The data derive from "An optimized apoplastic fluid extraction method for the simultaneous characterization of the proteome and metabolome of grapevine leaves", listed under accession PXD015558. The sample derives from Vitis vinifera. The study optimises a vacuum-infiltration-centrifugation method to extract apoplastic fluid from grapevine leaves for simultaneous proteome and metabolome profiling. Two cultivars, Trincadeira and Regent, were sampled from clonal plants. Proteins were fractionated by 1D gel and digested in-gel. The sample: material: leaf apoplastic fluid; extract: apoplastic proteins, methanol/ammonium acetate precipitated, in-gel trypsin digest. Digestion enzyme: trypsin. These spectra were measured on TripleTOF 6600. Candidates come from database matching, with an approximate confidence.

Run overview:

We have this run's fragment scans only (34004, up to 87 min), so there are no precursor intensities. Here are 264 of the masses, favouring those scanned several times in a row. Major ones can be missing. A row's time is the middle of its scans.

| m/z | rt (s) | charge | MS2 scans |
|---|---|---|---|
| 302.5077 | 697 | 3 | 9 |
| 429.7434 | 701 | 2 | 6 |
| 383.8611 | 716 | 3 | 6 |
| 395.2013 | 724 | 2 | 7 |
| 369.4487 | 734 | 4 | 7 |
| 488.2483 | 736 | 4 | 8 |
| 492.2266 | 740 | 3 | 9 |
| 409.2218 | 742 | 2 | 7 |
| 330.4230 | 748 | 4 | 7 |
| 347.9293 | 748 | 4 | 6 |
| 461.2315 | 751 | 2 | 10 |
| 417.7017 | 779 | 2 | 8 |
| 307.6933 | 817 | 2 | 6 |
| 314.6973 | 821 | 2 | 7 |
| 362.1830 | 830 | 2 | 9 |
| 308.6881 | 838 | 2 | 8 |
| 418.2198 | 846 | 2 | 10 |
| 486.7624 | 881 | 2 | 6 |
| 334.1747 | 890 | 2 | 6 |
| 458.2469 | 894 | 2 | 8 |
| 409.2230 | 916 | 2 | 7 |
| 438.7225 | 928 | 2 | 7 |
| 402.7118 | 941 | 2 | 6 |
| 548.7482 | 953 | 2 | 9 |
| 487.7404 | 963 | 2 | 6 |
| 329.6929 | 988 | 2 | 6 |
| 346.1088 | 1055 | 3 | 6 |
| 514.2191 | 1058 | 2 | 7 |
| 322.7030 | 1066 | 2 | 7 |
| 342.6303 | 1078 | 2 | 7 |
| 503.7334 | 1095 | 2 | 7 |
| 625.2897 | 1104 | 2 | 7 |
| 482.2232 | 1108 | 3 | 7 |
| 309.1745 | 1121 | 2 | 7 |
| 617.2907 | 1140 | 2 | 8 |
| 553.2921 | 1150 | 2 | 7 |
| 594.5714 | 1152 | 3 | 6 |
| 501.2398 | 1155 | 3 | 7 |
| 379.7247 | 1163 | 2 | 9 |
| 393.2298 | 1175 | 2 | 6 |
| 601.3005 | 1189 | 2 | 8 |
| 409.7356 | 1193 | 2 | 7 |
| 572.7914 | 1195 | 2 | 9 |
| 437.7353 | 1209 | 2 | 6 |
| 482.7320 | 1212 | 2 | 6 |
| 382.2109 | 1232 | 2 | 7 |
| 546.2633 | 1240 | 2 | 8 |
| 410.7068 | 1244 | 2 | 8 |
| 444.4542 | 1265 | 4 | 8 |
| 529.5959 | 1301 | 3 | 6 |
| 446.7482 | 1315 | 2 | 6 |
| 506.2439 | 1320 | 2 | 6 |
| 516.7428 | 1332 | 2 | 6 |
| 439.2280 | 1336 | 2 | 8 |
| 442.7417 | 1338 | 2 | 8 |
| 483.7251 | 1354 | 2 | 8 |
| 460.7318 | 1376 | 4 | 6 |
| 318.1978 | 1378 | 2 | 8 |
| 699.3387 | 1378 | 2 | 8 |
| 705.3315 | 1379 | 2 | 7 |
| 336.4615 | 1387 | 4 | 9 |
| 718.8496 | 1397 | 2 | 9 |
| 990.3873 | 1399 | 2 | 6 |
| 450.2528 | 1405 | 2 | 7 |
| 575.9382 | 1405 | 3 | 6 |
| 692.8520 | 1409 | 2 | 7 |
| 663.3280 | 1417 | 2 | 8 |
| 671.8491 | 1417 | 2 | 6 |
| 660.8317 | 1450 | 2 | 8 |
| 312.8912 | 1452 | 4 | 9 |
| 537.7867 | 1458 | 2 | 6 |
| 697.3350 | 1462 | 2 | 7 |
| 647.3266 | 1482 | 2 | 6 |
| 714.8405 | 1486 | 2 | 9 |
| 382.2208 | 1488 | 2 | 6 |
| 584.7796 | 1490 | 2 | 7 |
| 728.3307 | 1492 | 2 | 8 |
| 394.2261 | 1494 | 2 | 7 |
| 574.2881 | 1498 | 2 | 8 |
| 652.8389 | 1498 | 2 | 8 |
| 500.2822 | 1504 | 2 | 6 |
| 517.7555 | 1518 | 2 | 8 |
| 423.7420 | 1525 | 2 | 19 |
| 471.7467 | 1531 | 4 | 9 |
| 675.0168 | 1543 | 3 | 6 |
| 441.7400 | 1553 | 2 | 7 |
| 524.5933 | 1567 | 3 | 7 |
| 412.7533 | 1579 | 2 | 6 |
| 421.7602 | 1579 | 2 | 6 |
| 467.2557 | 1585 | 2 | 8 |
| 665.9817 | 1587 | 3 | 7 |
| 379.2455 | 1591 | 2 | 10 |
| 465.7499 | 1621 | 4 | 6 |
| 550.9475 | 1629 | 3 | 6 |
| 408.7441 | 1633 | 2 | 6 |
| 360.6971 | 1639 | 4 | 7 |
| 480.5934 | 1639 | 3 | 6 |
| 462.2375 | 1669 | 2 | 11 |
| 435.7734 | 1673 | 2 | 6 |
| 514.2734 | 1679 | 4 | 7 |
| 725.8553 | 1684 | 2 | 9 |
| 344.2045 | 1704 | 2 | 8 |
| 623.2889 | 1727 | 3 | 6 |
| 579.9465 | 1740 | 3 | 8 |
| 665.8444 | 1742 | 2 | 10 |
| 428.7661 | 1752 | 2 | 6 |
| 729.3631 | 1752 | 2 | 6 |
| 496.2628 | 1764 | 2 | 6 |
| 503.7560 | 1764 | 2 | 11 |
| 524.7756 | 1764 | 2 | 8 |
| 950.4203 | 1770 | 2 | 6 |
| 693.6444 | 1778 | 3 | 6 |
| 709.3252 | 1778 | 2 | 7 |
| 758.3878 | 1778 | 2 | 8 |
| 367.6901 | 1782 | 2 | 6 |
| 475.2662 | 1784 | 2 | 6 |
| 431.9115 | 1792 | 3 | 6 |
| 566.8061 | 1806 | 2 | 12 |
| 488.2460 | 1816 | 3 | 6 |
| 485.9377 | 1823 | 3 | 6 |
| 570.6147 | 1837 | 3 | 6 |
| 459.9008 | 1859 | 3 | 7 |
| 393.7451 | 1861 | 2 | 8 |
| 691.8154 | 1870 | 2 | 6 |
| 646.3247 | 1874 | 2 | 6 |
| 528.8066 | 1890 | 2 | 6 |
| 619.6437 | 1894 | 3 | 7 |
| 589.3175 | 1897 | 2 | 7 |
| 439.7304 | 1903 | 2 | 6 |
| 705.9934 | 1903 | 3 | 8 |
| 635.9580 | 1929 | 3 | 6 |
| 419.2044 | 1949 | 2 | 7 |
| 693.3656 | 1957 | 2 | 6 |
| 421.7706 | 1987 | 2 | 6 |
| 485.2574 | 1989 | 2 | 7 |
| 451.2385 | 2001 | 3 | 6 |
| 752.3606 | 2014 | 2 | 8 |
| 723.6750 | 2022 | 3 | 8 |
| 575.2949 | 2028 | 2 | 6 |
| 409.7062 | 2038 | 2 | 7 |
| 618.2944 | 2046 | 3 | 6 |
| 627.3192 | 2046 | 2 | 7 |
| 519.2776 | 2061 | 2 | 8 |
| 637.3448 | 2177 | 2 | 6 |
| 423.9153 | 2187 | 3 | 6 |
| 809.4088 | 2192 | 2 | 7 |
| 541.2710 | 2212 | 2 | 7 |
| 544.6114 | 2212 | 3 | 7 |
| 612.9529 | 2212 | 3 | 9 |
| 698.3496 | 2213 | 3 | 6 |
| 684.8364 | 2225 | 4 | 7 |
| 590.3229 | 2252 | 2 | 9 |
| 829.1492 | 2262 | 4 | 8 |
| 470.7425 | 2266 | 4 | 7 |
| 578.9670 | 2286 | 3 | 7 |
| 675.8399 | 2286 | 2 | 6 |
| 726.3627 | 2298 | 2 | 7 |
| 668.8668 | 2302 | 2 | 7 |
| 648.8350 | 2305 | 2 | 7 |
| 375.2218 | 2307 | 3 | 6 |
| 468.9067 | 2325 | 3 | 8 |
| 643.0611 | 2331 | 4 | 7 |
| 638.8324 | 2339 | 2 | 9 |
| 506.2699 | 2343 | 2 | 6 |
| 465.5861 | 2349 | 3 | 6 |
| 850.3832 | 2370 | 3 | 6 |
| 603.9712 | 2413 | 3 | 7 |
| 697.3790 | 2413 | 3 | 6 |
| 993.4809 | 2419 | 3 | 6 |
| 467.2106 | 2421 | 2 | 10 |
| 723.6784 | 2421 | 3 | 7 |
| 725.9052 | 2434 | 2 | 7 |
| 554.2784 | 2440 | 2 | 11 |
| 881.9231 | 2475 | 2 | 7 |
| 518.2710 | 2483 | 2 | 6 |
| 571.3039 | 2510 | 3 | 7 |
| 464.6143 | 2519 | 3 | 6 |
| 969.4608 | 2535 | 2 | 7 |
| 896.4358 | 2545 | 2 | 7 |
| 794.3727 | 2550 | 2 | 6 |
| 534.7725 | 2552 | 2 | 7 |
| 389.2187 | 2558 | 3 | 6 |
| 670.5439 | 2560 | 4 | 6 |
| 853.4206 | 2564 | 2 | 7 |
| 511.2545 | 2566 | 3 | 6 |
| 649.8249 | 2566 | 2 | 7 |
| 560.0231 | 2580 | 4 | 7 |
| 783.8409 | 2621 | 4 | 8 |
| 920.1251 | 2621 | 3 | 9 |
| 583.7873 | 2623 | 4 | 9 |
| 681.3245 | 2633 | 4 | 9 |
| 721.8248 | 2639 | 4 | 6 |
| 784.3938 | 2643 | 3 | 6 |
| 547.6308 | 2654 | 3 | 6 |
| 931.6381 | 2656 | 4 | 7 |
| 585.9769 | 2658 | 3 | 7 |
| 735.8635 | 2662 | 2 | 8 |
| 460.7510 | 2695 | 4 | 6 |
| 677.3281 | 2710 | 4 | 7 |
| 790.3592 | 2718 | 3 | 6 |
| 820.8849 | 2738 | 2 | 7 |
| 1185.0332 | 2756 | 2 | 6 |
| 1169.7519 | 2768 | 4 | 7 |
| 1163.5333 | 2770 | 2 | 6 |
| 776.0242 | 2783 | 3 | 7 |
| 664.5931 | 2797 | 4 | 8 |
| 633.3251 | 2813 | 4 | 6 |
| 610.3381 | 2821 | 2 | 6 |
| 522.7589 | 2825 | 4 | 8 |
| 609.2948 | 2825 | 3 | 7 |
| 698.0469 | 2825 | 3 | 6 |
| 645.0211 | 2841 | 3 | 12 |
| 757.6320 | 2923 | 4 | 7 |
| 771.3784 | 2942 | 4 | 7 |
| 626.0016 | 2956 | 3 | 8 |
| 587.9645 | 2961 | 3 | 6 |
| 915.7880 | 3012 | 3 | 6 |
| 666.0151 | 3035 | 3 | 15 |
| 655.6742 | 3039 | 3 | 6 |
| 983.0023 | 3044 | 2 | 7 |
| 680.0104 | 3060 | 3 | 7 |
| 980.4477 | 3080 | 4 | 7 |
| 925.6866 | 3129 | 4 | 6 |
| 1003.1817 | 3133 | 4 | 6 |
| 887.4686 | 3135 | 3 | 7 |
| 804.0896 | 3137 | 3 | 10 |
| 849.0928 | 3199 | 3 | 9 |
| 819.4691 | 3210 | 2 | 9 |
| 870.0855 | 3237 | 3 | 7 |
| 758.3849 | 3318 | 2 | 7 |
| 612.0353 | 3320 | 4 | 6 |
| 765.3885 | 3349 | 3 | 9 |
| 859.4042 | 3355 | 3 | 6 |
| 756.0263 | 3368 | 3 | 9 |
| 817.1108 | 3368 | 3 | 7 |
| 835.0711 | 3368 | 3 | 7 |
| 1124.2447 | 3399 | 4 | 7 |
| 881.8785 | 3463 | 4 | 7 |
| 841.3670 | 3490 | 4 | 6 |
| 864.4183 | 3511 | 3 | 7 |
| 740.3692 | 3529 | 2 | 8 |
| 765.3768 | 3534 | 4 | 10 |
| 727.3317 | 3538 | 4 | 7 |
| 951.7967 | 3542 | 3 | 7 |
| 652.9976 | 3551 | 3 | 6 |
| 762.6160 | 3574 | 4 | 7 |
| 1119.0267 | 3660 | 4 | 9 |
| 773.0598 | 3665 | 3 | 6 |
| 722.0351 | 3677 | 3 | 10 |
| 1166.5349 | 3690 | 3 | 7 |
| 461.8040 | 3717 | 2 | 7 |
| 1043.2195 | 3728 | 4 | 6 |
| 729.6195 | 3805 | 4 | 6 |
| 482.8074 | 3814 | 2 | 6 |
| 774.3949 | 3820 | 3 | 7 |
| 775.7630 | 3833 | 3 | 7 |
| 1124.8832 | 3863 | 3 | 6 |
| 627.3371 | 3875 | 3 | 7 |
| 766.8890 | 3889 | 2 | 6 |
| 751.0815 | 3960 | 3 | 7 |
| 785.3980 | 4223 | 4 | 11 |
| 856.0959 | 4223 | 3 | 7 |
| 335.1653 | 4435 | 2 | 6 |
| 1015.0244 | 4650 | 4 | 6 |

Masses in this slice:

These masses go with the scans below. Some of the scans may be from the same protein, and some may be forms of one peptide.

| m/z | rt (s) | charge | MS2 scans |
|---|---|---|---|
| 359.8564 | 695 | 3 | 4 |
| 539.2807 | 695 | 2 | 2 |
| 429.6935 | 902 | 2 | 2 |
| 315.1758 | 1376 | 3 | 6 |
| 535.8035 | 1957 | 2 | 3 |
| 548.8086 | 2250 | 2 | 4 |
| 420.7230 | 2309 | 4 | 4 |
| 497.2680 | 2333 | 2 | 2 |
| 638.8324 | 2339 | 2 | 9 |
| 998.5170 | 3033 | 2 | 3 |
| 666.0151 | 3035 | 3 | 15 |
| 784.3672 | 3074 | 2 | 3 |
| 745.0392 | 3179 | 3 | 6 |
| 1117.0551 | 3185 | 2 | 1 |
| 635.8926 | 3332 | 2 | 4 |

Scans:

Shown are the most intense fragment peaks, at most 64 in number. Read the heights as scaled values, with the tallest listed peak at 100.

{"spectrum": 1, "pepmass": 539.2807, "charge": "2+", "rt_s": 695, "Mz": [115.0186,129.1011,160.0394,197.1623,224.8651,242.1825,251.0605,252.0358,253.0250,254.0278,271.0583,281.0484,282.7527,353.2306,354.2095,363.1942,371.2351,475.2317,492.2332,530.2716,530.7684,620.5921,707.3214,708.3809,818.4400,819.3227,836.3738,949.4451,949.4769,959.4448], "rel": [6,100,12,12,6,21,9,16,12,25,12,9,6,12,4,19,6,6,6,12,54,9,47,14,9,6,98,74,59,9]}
Peptide: KLESQETSR
Confidence: 99%
Fragment matches:
242.1825	b2
363.1942	y3
475.2317	y8(2+)
492.2332	y4
530.2716	prec-H2O(2+)
530.7684	prec-NH3(2+)
707.3214	y6
819.3227	y7-NH3
836.3738	y7
949.4451	y8

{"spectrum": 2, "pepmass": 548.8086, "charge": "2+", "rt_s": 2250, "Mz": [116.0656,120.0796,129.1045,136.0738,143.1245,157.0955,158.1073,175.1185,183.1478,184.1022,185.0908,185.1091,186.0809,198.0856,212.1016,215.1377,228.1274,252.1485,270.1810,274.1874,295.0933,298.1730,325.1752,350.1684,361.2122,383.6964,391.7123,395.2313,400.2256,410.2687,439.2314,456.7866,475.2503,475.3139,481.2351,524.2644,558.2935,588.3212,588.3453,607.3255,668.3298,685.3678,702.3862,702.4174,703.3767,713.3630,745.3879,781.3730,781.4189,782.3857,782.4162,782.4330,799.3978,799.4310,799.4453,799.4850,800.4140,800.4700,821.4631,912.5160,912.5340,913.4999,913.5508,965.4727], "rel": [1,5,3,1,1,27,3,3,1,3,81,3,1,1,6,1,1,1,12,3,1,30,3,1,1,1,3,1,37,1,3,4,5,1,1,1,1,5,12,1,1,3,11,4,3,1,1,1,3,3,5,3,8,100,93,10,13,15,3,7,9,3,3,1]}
Peptide: (+26)-SALPNLNSVR
Confidence: 85%
Fragment matches:
157.0955	a2
175.1185	y1
185.0908	b2
212.1016	internal-PN
270.1810	a3
274.1874	y2
298.1730	b3
361.2122	y3
391.7123	y7-NH3(2+)
395.2313	b4
400.2256	y7(2+)
439.2314	internal-PNLN
475.2503	y4
588.3453	y5
685.3678	y6-NH3
702.3862	y6
781.4189	y7-H2O
782.4162	y7-NH3
782.4330	y7-H2O iso1
799.4453	y7
912.5340	y8
913.5508	y8 iso1

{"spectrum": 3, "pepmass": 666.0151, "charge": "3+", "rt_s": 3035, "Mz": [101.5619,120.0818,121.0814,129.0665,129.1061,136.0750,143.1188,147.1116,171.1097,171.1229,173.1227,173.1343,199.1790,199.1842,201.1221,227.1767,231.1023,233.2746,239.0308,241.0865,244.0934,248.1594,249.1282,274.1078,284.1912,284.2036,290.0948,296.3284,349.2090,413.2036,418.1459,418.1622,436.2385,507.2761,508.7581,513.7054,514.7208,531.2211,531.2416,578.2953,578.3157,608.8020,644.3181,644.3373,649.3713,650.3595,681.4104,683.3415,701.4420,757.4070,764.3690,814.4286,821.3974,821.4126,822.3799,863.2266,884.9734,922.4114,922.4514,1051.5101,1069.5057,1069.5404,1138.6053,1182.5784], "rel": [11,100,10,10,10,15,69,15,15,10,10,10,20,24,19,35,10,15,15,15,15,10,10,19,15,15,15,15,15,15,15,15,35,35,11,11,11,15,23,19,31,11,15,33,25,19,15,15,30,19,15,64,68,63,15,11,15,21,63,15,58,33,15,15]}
Peptide: GLLSSDQILFTGDAAASTTK
Confidence: 99%
Fragment matches:
120.0818	imm. F
143.1188	a2
147.1116	y1
171.1097	b2
199.1790	internal-LL-CO
201.1221	internal-LS
227.1767	internal-LL
244.0934	internal-DQ
248.1594	y2
284.1912	b3
290.0948	internal-SSD
349.2090	y3
418.1622	internal-SSDQ
436.2385	y4
507.2761	y5
578.3157	y6
649.3713	y7
683.3415	b7-H2O
764.3690	y8
814.4286	b8
821.3974	y9
922.4514	y10
1051.5101	y11-H2O
1069.5057	y11
1182.5784	y12

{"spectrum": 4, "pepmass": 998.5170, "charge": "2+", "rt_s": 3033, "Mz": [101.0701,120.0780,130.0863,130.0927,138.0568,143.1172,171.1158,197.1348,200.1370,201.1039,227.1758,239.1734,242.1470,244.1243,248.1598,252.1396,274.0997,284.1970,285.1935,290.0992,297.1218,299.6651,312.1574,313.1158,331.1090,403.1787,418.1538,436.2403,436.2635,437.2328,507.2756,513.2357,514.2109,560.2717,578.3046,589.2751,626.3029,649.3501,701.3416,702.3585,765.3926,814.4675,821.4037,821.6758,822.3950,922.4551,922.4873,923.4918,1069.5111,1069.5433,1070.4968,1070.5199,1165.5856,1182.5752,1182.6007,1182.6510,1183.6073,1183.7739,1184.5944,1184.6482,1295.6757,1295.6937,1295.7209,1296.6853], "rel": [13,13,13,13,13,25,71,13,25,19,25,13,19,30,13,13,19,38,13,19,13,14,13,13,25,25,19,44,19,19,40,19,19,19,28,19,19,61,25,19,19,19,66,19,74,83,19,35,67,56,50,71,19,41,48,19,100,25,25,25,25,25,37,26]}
The same neutral mass as scan 3, at another charge and at about the same time. The peaks in common include that scan's y2, y4, y5, y6, y9, y10, y11 and y12.
Peptide: GLLSSDQILFTGDAAASTTK
Confidence: 99%
Fragment matches:
101.0701	imm. Q
120.0780	imm. F
130.0863	y1-NH3
143.1172	a2
171.1158	b2
248.1598	y2
274.0997	internal-TGD
284.1970	b3
290.0992	internal-SSD
403.1787	internal-LSSD
418.1538	internal-SSDQ
436.2403	y4
507.2756	y5
578.3046	y6
649.3501	y7
701.3416	b7
821.4037	y9
922.4551	y10
1069.5111	y11
1070.4968	y11 iso1
1070.5199	y11 iso1
1165.5856	y12-NH3
1182.6007	y12
1295.6757	y13
1296.6853	y13 iso1

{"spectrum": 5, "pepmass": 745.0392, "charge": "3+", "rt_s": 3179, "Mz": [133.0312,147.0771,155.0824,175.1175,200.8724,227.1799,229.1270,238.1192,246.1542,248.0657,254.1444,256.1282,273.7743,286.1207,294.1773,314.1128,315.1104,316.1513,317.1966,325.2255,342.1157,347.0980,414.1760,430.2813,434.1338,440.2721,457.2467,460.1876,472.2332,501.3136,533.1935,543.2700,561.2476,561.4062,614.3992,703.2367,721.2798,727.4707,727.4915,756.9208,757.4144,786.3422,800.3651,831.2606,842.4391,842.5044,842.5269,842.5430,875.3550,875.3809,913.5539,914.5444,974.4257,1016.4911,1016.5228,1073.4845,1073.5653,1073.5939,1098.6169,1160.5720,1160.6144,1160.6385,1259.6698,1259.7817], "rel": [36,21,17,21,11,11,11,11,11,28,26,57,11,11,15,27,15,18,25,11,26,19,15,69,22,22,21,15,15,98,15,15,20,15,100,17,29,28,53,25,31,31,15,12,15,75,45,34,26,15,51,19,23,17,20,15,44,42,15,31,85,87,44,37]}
Peptide: SSVESAC(cam)PGVVSC(cam)ADILAIAAR
Confidence: 99%
Fragment matches:
147.0771	a2
155.0824	internal-PG
175.1175	y1
229.1270	y2-NH3
246.1542	y2
248.0657	internal-SC(cam)
256.1282	b3-H2O
315.1104	internal-C(cam)PG
316.1513	internal-SVE
317.1966	y3
347.0980	internal-C(cam)AD
414.1760	internal-C(cam)PGV
430.2813	y4
434.1338	internal-SC(cam)AD
460.1876	internal-C(cam)ADI
501.3136	y5
561.2476	b6
614.3992	y6
721.2798	b7
727.4915	y7
756.9208	y15(2+)
757.4144	y15(2+) iso1
842.5044	y8
875.3550	b9
913.5539	y9
914.5444	y9 iso1
974.4257	b10
1073.4845	b11
1073.5653	y10
1160.6144	y11
1259.6698	y12

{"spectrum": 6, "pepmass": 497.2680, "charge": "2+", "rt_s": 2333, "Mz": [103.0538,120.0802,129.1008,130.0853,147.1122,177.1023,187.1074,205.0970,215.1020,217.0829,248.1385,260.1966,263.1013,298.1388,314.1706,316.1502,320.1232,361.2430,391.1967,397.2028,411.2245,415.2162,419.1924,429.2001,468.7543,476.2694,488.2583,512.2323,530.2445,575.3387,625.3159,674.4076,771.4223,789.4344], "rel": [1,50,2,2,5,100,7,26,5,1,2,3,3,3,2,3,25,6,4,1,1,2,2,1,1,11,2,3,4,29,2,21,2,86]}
Peptide: GFDVVDTIK
Confidence: 99%
Fragment matches:
120.0802	imm. F
129.1008	y1-H2O
130.0853	y1-NH3
147.1122	y1
177.1023	a2
187.1074	internal-DV-CO
205.0970	b2
215.1020	internal-DV
217.0829	internal-DT
260.1966	y2
263.1013	internal-FD
298.1388	internal-VDT-H2O
314.1706	internal-DVV
316.1502	internal-VDT
320.1232	b3
361.2430	y3
391.1967	a4
415.2162	internal-VVDT
419.1924	b4
429.2001	internal-DVVD
468.7543	y8(2+)
476.2694	y4
488.2583	prec-H2O(2+)
575.3387	y5
674.4076	y6
771.4223	y7-H2O
789.4344	y7

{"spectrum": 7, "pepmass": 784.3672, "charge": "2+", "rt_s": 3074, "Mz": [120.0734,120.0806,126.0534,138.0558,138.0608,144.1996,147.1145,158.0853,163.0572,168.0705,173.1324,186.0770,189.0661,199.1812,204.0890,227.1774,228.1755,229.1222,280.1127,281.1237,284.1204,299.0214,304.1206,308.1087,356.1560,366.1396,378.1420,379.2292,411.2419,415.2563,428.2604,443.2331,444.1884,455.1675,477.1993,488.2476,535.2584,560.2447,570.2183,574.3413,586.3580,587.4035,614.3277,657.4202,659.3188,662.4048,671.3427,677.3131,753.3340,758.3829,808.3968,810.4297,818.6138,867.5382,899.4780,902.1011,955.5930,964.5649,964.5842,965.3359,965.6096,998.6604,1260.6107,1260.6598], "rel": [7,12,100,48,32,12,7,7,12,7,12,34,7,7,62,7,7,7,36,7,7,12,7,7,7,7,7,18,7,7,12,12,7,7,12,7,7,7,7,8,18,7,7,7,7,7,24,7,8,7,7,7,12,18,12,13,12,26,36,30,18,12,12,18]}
Peptide: C(cam)FFDVDIGGEPVGR
Confidence: 99%
Fragment matches:
120.0806	imm. F
280.1127	a2
308.1087	b2
411.2419	y4-NH3
428.2604	y4
455.1675	b3
570.2183	b4
614.3277	y6
671.3427	y7
899.4780	y9
1260.6107	y12

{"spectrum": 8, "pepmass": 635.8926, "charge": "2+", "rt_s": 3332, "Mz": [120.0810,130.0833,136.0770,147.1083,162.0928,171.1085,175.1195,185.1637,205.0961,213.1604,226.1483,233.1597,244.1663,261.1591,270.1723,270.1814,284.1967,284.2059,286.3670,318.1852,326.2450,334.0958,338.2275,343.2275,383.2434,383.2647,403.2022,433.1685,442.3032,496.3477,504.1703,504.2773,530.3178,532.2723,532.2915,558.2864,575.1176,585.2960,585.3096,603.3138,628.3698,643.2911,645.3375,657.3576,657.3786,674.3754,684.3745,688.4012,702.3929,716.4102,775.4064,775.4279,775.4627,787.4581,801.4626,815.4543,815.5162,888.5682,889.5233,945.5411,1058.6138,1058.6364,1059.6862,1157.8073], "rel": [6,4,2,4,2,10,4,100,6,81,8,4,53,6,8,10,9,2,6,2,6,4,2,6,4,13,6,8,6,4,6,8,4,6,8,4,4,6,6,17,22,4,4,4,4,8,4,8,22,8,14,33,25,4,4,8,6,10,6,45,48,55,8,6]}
Peptide: IVIGLFGEVVPK
Confidence: 99%
Fragment matches:
120.0810	imm. F
130.0833	y1-NH3
147.1083	y1
185.1637	a2
205.0961	internal-FG
213.1604	b2
244.1663	y2
261.1591	internal-LF
270.1814	internal-VIG
284.1967	internal-IGL
318.1852	internal-GLF
326.2450	b3
343.2275	y3
383.2647	b4
442.3032	y4
496.3477	b5
628.3698	y6
775.4279	y7
945.5411	y9
1058.6138	y10

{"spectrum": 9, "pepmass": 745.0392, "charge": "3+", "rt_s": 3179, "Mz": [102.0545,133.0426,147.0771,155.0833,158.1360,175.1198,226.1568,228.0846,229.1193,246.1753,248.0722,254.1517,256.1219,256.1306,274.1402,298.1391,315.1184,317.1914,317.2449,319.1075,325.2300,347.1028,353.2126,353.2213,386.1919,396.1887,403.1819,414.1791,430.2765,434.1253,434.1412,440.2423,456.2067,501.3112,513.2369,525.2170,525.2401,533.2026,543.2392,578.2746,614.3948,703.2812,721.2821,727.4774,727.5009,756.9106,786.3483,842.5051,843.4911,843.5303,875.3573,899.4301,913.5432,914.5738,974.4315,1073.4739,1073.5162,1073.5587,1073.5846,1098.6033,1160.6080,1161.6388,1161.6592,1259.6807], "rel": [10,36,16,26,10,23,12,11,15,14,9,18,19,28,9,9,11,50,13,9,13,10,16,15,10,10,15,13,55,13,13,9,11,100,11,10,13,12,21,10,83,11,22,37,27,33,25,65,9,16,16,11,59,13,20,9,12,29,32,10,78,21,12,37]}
The same precursor as scan 5 and at about the same time. The peaks in common include scan 5's y6, y7, y8, y9, y10, y11, y12 and y15(2+).
Peptide: SSVESAC(cam)PGVVSC(cam)ADILAIAAR
Confidence: 99%
Fragment matches:
102.0545	imm. E
133.0426	imm. C(cam)
147.0771	a2
155.0833	internal-PG
175.1198	y1
229.1193	internal-VE
248.0722	internal-SC(cam)
254.1517	internal-PGV
256.1306	b3-H2O
274.1402	b3
317.1914	y3
319.1075	internal-SAC(cam)
347.1028	internal-C(cam)AD
353.2213	internal-PGVV
403.1819	b4
414.1791	internal-C(cam)PGV
430.2765	y4
501.3112	y5
543.2392	b6-H2O
614.3948	y6
703.2812	b7-H2O
721.2821	b7
727.4774	y7
756.9106	y15(2+)
842.5051	y8
875.3573	b9
913.5432	y9
974.4315	b10
1073.4739	b11
1073.5162	y21(2+)
1073.5846	y10
1160.6080	y11
1259.6807	y12

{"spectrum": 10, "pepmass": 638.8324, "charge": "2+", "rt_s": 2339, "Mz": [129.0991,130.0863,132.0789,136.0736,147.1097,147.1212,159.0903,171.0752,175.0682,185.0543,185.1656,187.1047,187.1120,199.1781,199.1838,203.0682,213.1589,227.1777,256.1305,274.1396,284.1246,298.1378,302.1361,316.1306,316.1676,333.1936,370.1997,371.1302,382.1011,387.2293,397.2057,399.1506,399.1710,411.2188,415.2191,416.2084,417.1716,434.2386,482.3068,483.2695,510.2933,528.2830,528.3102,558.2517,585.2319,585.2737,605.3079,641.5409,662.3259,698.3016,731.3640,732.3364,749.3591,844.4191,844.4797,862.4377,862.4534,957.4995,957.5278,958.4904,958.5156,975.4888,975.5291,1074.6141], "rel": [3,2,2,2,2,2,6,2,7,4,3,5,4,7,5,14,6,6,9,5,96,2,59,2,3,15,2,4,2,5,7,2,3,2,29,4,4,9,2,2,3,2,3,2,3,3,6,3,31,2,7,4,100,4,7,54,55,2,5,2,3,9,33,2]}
Peptide: DSVLLSGGNTWK
Confidence: 99%
Fragment matches:
130.0863	y1-NH3
147.1097	y1
159.0903	imm. W
175.0682	a2
185.0543	b2-H2O
185.1656	internal-VL-CO
187.1047	internal-SV
199.1838	internal-LL-CO
203.0682	b2
213.1589	internal-VL
227.1777	internal-LL
274.1396	a3
284.1246	b3-H2O
302.1361	b3
316.1306	internal-SGGN
316.1676	y2-NH3
333.1936	y2
387.2293	a4
397.2057	b4-H2O
415.2191	b4
434.2386	y3
510.2933	b5-H2O
528.3102	b5
605.3079	y5
662.3259	y6
731.3640	y7-H2O
732.3364	y7-NH3
749.3591	y7
844.4191	y8-H2O
862.4377	y8
957.5278	y9-H2O
958.4904	y9-NH3
958.5156	y9-H2O iso1
975.5291	y9
1074.6141	y10

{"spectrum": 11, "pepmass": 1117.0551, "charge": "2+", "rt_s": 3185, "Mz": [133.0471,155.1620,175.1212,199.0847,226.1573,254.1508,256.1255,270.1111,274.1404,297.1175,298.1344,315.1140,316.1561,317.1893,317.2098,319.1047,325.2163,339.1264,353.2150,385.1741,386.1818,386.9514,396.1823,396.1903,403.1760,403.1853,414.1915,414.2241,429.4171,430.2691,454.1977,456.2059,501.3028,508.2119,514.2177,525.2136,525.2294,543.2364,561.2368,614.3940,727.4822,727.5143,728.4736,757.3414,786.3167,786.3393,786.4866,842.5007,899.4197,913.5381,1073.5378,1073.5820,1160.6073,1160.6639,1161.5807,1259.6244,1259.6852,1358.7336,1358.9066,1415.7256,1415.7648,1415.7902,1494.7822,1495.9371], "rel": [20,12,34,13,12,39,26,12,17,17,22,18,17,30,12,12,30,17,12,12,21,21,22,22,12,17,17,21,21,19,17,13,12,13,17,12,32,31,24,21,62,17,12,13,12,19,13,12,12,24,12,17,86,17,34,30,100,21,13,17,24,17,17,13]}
Same neutral mass as scan 5, at another charge and at about the same time. Recurring here: scan 5's y5, y6, y7, y8, y9, y10, y11 and y12.
Peptide: SSVESAC(cam)PGVVSC(cam)ADILAIAAR
Confidence: 99%
Fragment matches:
175.1212	y1
254.1508	internal-PGV
256.1255	b3-H2O
274.1404	b3
315.1140	internal-C(cam)PG
317.1893	y3
319.1047	internal-SAC(cam)
353.2150	internal-PGVV
385.1741	b4-H2O
403.1853	b4
430.2691	y4
501.3028	y5
543.2364	b6-H2O
561.2368	b6
614.3940	y6
727.4822	y7
728.4736	y7 iso1
842.5007	y8
913.5381	y9
1073.5378	y21(2+)
1073.5820	y10
1160.6073	y11
1259.6852	y12
1358.7336	y13
1415.7648	y14
1494.7822	y15-H2O

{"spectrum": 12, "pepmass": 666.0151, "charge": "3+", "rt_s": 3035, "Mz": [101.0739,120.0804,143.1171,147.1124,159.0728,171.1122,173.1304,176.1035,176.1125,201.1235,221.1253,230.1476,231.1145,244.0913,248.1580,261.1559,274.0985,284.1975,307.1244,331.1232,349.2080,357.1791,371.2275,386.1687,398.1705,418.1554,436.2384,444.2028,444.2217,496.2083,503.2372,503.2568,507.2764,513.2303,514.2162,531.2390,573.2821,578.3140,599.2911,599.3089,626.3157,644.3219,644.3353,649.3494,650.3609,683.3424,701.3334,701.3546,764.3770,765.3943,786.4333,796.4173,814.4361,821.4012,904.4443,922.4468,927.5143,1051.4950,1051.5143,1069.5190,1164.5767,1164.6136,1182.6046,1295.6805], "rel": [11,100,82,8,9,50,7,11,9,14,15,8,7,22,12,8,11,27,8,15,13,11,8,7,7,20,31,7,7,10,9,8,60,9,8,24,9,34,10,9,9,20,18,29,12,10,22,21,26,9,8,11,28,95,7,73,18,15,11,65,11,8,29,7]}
The same precursor as scan 3 and at about the same time. Shared peaks include that scan's y4, y5, y6, y8, y9, y10, y11 and y12.
Peptide: GLLSSDQILFTGDAAASTTK
Confidence: 99%
Fragment matches:
101.0739	imm. Q
120.0804	imm. F
143.1171	a2
147.1124	y1
159.0728	internal-TG
171.1122	b2
173.1304	internal-LS-CO
201.1235	internal-LS
230.1476	y2-H2O
244.0913	internal-DQ
248.1580	y2
261.1559	internal-LF
274.0985	internal-TGD
284.1975	b3
331.1232	internal-SDQ
349.2080	y3
357.1791	internal-DQI
371.2275	b4
418.1554	internal-SSDQ
436.2384	y4
444.2028	internal-SDQI
507.2764	y5
573.2821	b6
578.3140	y6
649.3494	y7
650.3609	y7 iso1
683.3424	b7-H2O
701.3546	b7
764.3770	y8
786.4333	a8
796.4173	b8-H2O
814.4361	b8
821.4012	y9
904.4443	y10-H2O
922.4468	y10
927.5143	b9
1051.5143	y11-H2O
1069.5190	y11
1164.5767	y12-H2O
1182.6046	y12
1295.6805	y13

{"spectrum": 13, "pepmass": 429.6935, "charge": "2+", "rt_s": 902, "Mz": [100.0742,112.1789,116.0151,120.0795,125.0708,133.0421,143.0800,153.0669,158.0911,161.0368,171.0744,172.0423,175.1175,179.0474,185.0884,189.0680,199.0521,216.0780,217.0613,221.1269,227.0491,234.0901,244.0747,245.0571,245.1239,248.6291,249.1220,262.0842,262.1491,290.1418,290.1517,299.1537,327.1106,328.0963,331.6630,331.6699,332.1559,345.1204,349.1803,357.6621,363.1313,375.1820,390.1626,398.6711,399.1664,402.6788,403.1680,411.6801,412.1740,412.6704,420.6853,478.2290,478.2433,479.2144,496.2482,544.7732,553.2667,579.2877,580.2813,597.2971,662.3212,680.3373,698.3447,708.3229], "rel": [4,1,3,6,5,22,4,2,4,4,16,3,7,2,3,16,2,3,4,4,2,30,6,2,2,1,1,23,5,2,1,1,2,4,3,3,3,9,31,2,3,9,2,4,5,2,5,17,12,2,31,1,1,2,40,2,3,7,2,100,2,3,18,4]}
Peptide: C(cam)TTFSSR
Confidence: 99%
Fragment matches:
120.0795	imm. F
133.0421	a1
158.0911	y1-NH3
175.1175	y1
221.1269	internal-TF-CO
234.0901	a2
244.0747	b2-H2O
245.1239	y2-NH3
248.6291	y4(2+)
249.1220	internal-TF
262.0842	b2
262.1491	y2
290.1418	y5-H2O(2+)
299.1537	y5(2+)
332.1559	y3-NH3
345.1204	b3-H2O
349.1803	y3
363.1313	b3
420.6853	prec-H2O(2+)
478.2433	y4-H2O
496.2482	y4
579.2877	y5-H2O
580.2813	y5-H2O iso1
597.2971	y5
680.3373	y6-H2O
698.3447	y6

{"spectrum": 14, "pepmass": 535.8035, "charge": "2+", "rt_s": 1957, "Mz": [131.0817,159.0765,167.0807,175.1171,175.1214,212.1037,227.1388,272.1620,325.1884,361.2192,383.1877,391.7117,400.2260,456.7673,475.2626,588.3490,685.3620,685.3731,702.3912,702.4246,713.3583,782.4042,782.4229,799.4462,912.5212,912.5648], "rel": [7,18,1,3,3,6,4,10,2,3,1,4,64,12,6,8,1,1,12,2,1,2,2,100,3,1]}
Relative to scan 2, the neutral mass is about 26.01 Da lighter. Recurring here: scan 2's y1, y3, y4, y5, y6, y7, y7(2+) and y8. Shifted by that mass: that scan's b2 to 159.0765, b3 to 272.1620.
Peptide: SALPNLNSVR
Confidence: 99%
Fragment matches:
131.0817	a2
159.0765	b2
175.1171	y1
212.1037	internal-PN
272.1620	b3
325.1884	internal-LPN
361.2192	y3
391.7117	y7-NH3(2+)
400.2260	y7(2+)
456.7673	y8(2+)
475.2626	y4
588.3490	y5
685.3620	y6-NH3
702.3912	y6
782.4229	y7-NH3
799.4462	y7
912.5212	y8

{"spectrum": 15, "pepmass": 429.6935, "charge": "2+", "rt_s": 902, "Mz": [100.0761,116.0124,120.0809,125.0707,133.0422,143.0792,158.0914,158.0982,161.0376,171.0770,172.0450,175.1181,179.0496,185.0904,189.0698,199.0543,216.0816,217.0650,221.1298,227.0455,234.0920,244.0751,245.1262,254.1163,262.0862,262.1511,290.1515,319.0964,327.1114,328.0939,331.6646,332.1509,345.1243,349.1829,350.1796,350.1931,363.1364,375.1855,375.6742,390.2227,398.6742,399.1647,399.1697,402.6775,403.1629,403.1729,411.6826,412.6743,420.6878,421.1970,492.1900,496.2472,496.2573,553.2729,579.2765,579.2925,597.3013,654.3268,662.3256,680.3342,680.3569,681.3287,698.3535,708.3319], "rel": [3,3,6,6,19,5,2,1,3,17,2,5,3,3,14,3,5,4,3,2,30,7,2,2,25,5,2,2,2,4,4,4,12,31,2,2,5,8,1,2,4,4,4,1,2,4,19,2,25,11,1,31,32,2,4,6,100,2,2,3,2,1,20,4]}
Same precursor as scan 13 and at about the same time. The peaks in common include that scan's b2, b3, y1, y2, y3, y4, y5 and y6.
Peptide: C(cam)TTFSSR
Confidence: 99%
Fragment matches:
120.0809	imm. F
133.0422	a1
158.0914	y1-NH3
175.1181	y1
234.0920	a2
244.0751	b2-H2O
245.1262	y2-NH3
262.0862	b2
262.1511	y2
290.1515	y5-H2O(2+)
332.1509	y3-NH3
345.1243	b3-H2O
349.1829	y3
363.1364	b3
420.6878	prec-H2O(2+)
421.1970	prec-H2O(2+) iso1
492.1900	b4-H2O
496.2472	y4
579.2925	y5-H2O
597.3013	y5
680.3342	y6-H2O
681.3287	y6-NH3
698.3535	y6

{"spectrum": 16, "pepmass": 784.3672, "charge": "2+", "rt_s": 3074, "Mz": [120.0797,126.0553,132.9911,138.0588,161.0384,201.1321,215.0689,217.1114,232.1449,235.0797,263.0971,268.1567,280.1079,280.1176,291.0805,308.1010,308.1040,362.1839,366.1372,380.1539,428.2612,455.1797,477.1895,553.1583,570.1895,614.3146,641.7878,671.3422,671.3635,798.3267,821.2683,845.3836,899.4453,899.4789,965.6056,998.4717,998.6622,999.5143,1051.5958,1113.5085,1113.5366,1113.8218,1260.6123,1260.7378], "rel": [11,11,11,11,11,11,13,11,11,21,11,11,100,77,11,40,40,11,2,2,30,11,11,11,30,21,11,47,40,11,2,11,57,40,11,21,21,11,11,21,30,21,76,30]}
Same precursor as scan 7 and at about the same time. Recurring here: scan 7's b2, y4, y6, y7 and y12.
Peptide: C(cam)FFDVDIGGEPVGR
Confidence: 99%
Fragment matches:
120.0797	imm. F
232.1449	y2
263.0971	internal-FD
280.1079	a2
308.1040	b2
428.2612	y4
455.1797	b3
477.1895	internal-FDVD
570.1895	b4
614.3146	y6
671.3422	y7
899.4453	y9
1113.5366	y11
1260.6123	y12

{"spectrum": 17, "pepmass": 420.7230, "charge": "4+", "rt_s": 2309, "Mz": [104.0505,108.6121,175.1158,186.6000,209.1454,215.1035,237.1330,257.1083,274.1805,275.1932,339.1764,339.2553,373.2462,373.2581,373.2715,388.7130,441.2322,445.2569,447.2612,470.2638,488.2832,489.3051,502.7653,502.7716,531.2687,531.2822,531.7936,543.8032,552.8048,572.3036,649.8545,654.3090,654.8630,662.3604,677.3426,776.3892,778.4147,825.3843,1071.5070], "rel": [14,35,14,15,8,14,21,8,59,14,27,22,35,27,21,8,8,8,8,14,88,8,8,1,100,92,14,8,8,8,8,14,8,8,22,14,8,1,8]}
Peptide: HVVFGHVIDGMDVVR
Confidence: 99%
Fragment matches:
104.0505	imm. M
175.1158	y1
209.1454	a2
215.1035	internal-DV
237.1330	b2
274.1805	y2
339.1764	b6(2+)
373.2581	y3
388.7130	b7(2+)
445.2569	b8(2+)
470.2638	y4-H2O
488.2832	y4
502.7716	b9(2+)
531.2822	b10(2+)
654.3090	b12(2+)
677.3426	b6
776.3892	b7

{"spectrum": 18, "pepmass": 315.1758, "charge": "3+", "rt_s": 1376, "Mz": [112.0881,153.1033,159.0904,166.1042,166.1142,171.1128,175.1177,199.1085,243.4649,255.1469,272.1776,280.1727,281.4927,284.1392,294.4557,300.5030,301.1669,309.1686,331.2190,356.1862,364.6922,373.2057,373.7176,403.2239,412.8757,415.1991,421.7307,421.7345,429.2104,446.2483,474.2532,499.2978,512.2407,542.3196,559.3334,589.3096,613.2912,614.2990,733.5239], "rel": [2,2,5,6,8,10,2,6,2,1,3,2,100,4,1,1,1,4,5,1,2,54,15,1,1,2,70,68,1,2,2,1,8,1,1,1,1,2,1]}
Peptide: TPWLDRR
Confidence: 99%
Fragment matches:
112.0881	imm. R-NH3
159.0904	imm. W
166.1142	y2(2+)
171.1128	a2
175.1177	y1
199.1085	b2
280.1727	y4(2+)
281.4927	y6(3+)
284.1392	internal-PW
309.1686	prec-H2O(3+)
331.2190	y2
364.6922	y5-NH3(2+)
373.2057	y5(2+)
415.1991	internal-WLD
421.7345	y6(2+)
429.2104	y3-NH3
446.2483	y3
559.3334	y4
613.2912	b5

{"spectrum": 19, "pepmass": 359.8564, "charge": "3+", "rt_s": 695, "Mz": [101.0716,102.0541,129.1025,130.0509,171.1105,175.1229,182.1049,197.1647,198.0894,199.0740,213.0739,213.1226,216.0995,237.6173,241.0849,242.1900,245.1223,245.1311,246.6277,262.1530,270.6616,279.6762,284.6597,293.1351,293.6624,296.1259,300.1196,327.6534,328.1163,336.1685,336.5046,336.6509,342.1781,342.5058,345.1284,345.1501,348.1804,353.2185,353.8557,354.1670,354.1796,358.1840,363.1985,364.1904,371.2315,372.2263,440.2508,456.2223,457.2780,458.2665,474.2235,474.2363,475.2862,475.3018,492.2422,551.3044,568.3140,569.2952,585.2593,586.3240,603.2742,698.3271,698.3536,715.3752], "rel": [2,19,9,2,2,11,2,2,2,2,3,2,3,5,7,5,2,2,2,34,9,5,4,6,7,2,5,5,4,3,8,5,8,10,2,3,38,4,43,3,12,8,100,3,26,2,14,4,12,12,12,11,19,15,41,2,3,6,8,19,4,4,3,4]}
The same neutral mass as scan 1, in a different charge state and at about the same time. The peaks in common include that scan's b2, y3 and y4.
Peptide: KLESQETSR
Confidence: 99%
Fragment matches:
101.0716	imm. Q
102.0541	imm. E
175.1229	y1
182.1049	y3(2+)
198.0894	internal-SQ-H2O
216.0995	internal-SQ
237.6173	y4-H2O(2+)
242.1900	b2
245.1223	y2-NH3
246.6277	y4(2+)
262.1530	y2
284.6597	b5-H2O(2+)
293.6624	b5(2+)
353.2185	b3-H2O
353.8557	prec-H2O(3+)
354.1670	y6(2+)
354.1796	prec-NH3(3+)
358.1840	b6(2+)
363.1985	y3
371.2315	b3
440.2508	b4-H2O
458.2665	b4
474.2363	y4-H2O
492.2422	y4
568.3140	b5-H2O
569.2952	b5-NH3
586.3240	b5
603.2742	y5-NH3
698.3271	b6-NH3
715.3752	b6

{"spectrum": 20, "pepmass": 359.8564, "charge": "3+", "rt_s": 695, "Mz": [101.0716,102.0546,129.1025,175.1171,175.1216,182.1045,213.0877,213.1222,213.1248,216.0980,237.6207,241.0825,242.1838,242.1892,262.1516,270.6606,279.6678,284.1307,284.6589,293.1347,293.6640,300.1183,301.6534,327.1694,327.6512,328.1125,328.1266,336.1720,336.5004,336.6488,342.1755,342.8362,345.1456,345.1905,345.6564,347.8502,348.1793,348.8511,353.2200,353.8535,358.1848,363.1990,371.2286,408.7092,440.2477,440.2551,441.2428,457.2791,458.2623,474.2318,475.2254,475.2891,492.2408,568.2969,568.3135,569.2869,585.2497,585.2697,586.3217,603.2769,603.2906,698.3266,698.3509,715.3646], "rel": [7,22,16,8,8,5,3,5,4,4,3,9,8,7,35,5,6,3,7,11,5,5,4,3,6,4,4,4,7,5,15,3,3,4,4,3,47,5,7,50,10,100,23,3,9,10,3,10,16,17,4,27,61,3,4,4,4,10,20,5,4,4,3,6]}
The same precursor as scan 19 and at about the same time. The peaks in common include scan 19's b5(2+), b6, b6(2+), y1, y2, y3, y3(2+) and y4.
Peptide: KLESQETSR
Confidence: 99%
Fragment matches:
101.0716	imm. Q
102.0546	imm. E
175.1171	y1
182.1045	y3(2+)
216.0980	internal-SQ
237.6207	y4-H2O(2+)
242.1838	b2
262.1516	y2
284.6589	b5-H2O(2+)
293.6640	b5(2+)
301.6534	y5-H2O(2+)
345.1456	internal-ESQ
345.1905	y3-H2O
345.6564	y6-NH3(2+)
353.2200	b3-H2O
353.8535	prec-H2O(3+)
358.1848	b6(2+)
363.1990	y3
371.2286	b3
408.7092	b7(2+)
440.2477	b4-H2O
458.2623	b4
474.2318	y4-H2O
492.2408	y4
568.3135	b5-H2O
569.2869	b5-NH3
586.3217	b5
603.2769	y5-NH3
698.3266	b6-NH3
715.3646	b6

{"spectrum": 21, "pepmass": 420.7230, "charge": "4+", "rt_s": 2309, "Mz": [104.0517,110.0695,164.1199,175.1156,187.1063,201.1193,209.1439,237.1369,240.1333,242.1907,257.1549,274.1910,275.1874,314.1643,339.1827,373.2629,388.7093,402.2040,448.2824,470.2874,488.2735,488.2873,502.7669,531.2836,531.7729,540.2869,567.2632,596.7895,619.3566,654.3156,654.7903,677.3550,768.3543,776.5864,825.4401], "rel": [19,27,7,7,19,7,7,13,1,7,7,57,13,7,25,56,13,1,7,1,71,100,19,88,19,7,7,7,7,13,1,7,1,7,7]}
Same precursor as scan 17 and at about the same time. The peaks in common include scan 17's b6(2+), b7(2+), b9(2+), b10(2+), b12(2+), y1, y3 and y4.
Peptide: HVVFGHVIDGMDVVR
Confidence: 99%
Fragment matches:
104.0517	imm. M
110.0695	imm. H
175.1156	y1
209.1439	a2
237.1369	b2
257.1549	y2-NH3
274.1910	y2
339.1827	b6(2+)
373.2629	y3
388.7093	b7(2+)
470.2874	y4-H2O
488.2873	y4
502.7669	b9(2+)
531.2836	b10(2+)
540.2869	b5
596.7895	b11(2+)
654.3156	b12(2+)
677.3550	b6

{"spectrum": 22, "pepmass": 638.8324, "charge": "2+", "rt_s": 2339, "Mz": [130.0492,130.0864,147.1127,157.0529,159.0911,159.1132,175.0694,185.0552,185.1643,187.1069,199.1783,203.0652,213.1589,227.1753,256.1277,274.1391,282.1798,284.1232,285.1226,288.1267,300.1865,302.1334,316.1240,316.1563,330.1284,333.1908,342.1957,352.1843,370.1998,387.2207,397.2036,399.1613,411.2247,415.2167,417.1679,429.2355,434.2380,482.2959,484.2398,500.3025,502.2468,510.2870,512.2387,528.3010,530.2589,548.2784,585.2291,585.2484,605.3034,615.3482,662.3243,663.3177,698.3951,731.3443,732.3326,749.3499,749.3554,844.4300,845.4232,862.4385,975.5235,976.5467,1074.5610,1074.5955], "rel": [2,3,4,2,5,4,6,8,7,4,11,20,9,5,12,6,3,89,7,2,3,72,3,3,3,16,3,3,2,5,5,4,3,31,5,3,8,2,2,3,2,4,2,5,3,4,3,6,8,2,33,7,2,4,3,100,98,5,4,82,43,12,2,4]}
The same precursor as scan 10 and at about the same time. Shared peaks include scan 10's y2, y3, y5, y6, y7, y8, y9 and y10.
Peptide: DSVLLSGGNTWK
Confidence: 99%
Fragment matches:
130.0864	y1-NH3
147.1127	y1
159.0911	imm. W
159.1132	internal-SV-CO
175.0694	a2
185.0552	b2-H2O
185.1643	internal-VL-CO
187.1069	internal-SV
199.1783	internal-LL-CO
203.0652	b2
213.1589	internal-VL
227.1753	internal-LL
274.1391	a3
282.1798	internal-SVL-H2O
284.1232	b3-H2O
285.1226	b3-H2O iso1
300.1865	internal-SVL
302.1334	b3
316.1240	internal-SGGN
333.1908	y2
387.2207	a4
397.2036	b4-H2O
415.2167	b4
434.2380	y3
500.3025	a5
510.2870	b5-H2O
528.3010	b5
548.2784	y4
605.3034	y5
662.3243	y6
663.3177	y6 iso1
731.3443	y7-H2O
732.3326	y7-NH3
749.3554	y7
844.4300	y8-H2O
845.4232	y8-H2O iso1
862.4385	y8
975.5235	y9
1074.5955	y10

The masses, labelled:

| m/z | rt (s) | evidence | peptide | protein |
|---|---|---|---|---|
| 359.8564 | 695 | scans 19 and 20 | KLESQETSR | Peptidyl-prolyl cis-trans isomerase (A5B9P8) |
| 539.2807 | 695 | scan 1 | KLESQETSR | Peptidyl-prolyl cis-trans isomerase (A5B9P8) |
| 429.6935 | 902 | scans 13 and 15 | C(cam)TTFSSR | Peroxidase (A0A438JVH0) |
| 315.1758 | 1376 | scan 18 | TPWLDRR | Peptidyl-prolyl cis-trans isomerase (A5B9P8) |
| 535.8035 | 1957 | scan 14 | SALPNLNSVR | Peroxidase (A0A438JVH0) |
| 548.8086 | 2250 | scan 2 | (+26)-SALPNLNSVR | Peroxidase (A0A438JVH0) |
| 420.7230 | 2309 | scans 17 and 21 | HVVFGHVIDGMDVVR | Peptidyl-prolyl cis-trans isomerase (A5B9P8) |
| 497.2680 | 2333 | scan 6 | GFDVVDTIK | Peroxidase (A0A438JVH0) |
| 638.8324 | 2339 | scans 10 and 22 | DSVLLSGGNTWK | Peroxidase (A0A438JVH0) |
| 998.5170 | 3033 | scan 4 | GLLSSDQILFTGDAAASTTK | Peroxidase (A0A438JVH0) |
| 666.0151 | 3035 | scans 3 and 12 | GLLSSDQILFTGDAAASTTK | Peroxidase (A0A438JVH0) |
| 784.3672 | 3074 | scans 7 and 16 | C(cam)FFDVDIGGEPVGR | Peptidyl-prolyl cis-trans isomerase (A5B9P8) |
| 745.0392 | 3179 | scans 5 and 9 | SSVESAC(cam)PGVVSC(cam)ADILAIAAR | Peroxidase (A0A438JVH0) |
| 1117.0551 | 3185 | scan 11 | SSVESAC(cam)PGVVSC(cam)ADILAIAAR | Peroxidase (A0A438JVH0) |
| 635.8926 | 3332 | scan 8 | IVIGLFGEVVPK | Peptidyl-prolyl cis-trans isomerase (A5B9P8) |

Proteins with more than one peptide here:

- Scans 1, 7, 8, 16, 17, 18, 19, 20 and 21: 5 peptides of Peptidyl-prolyl cis-trans isomerase (VITISV_015631, A5B9P8). These scans cover residues 90-115 and 203-233 of its 253 residues.
- Scans 2, 3, 4, 5, 6, 9, 10, 11, 12, 13, 14, 15 and 22: 6 peptides of Peroxidase (HRPN_0, A0A438JVH0). These scans cover residues 92-144, 202-208 and 267-286 of its 332 residues.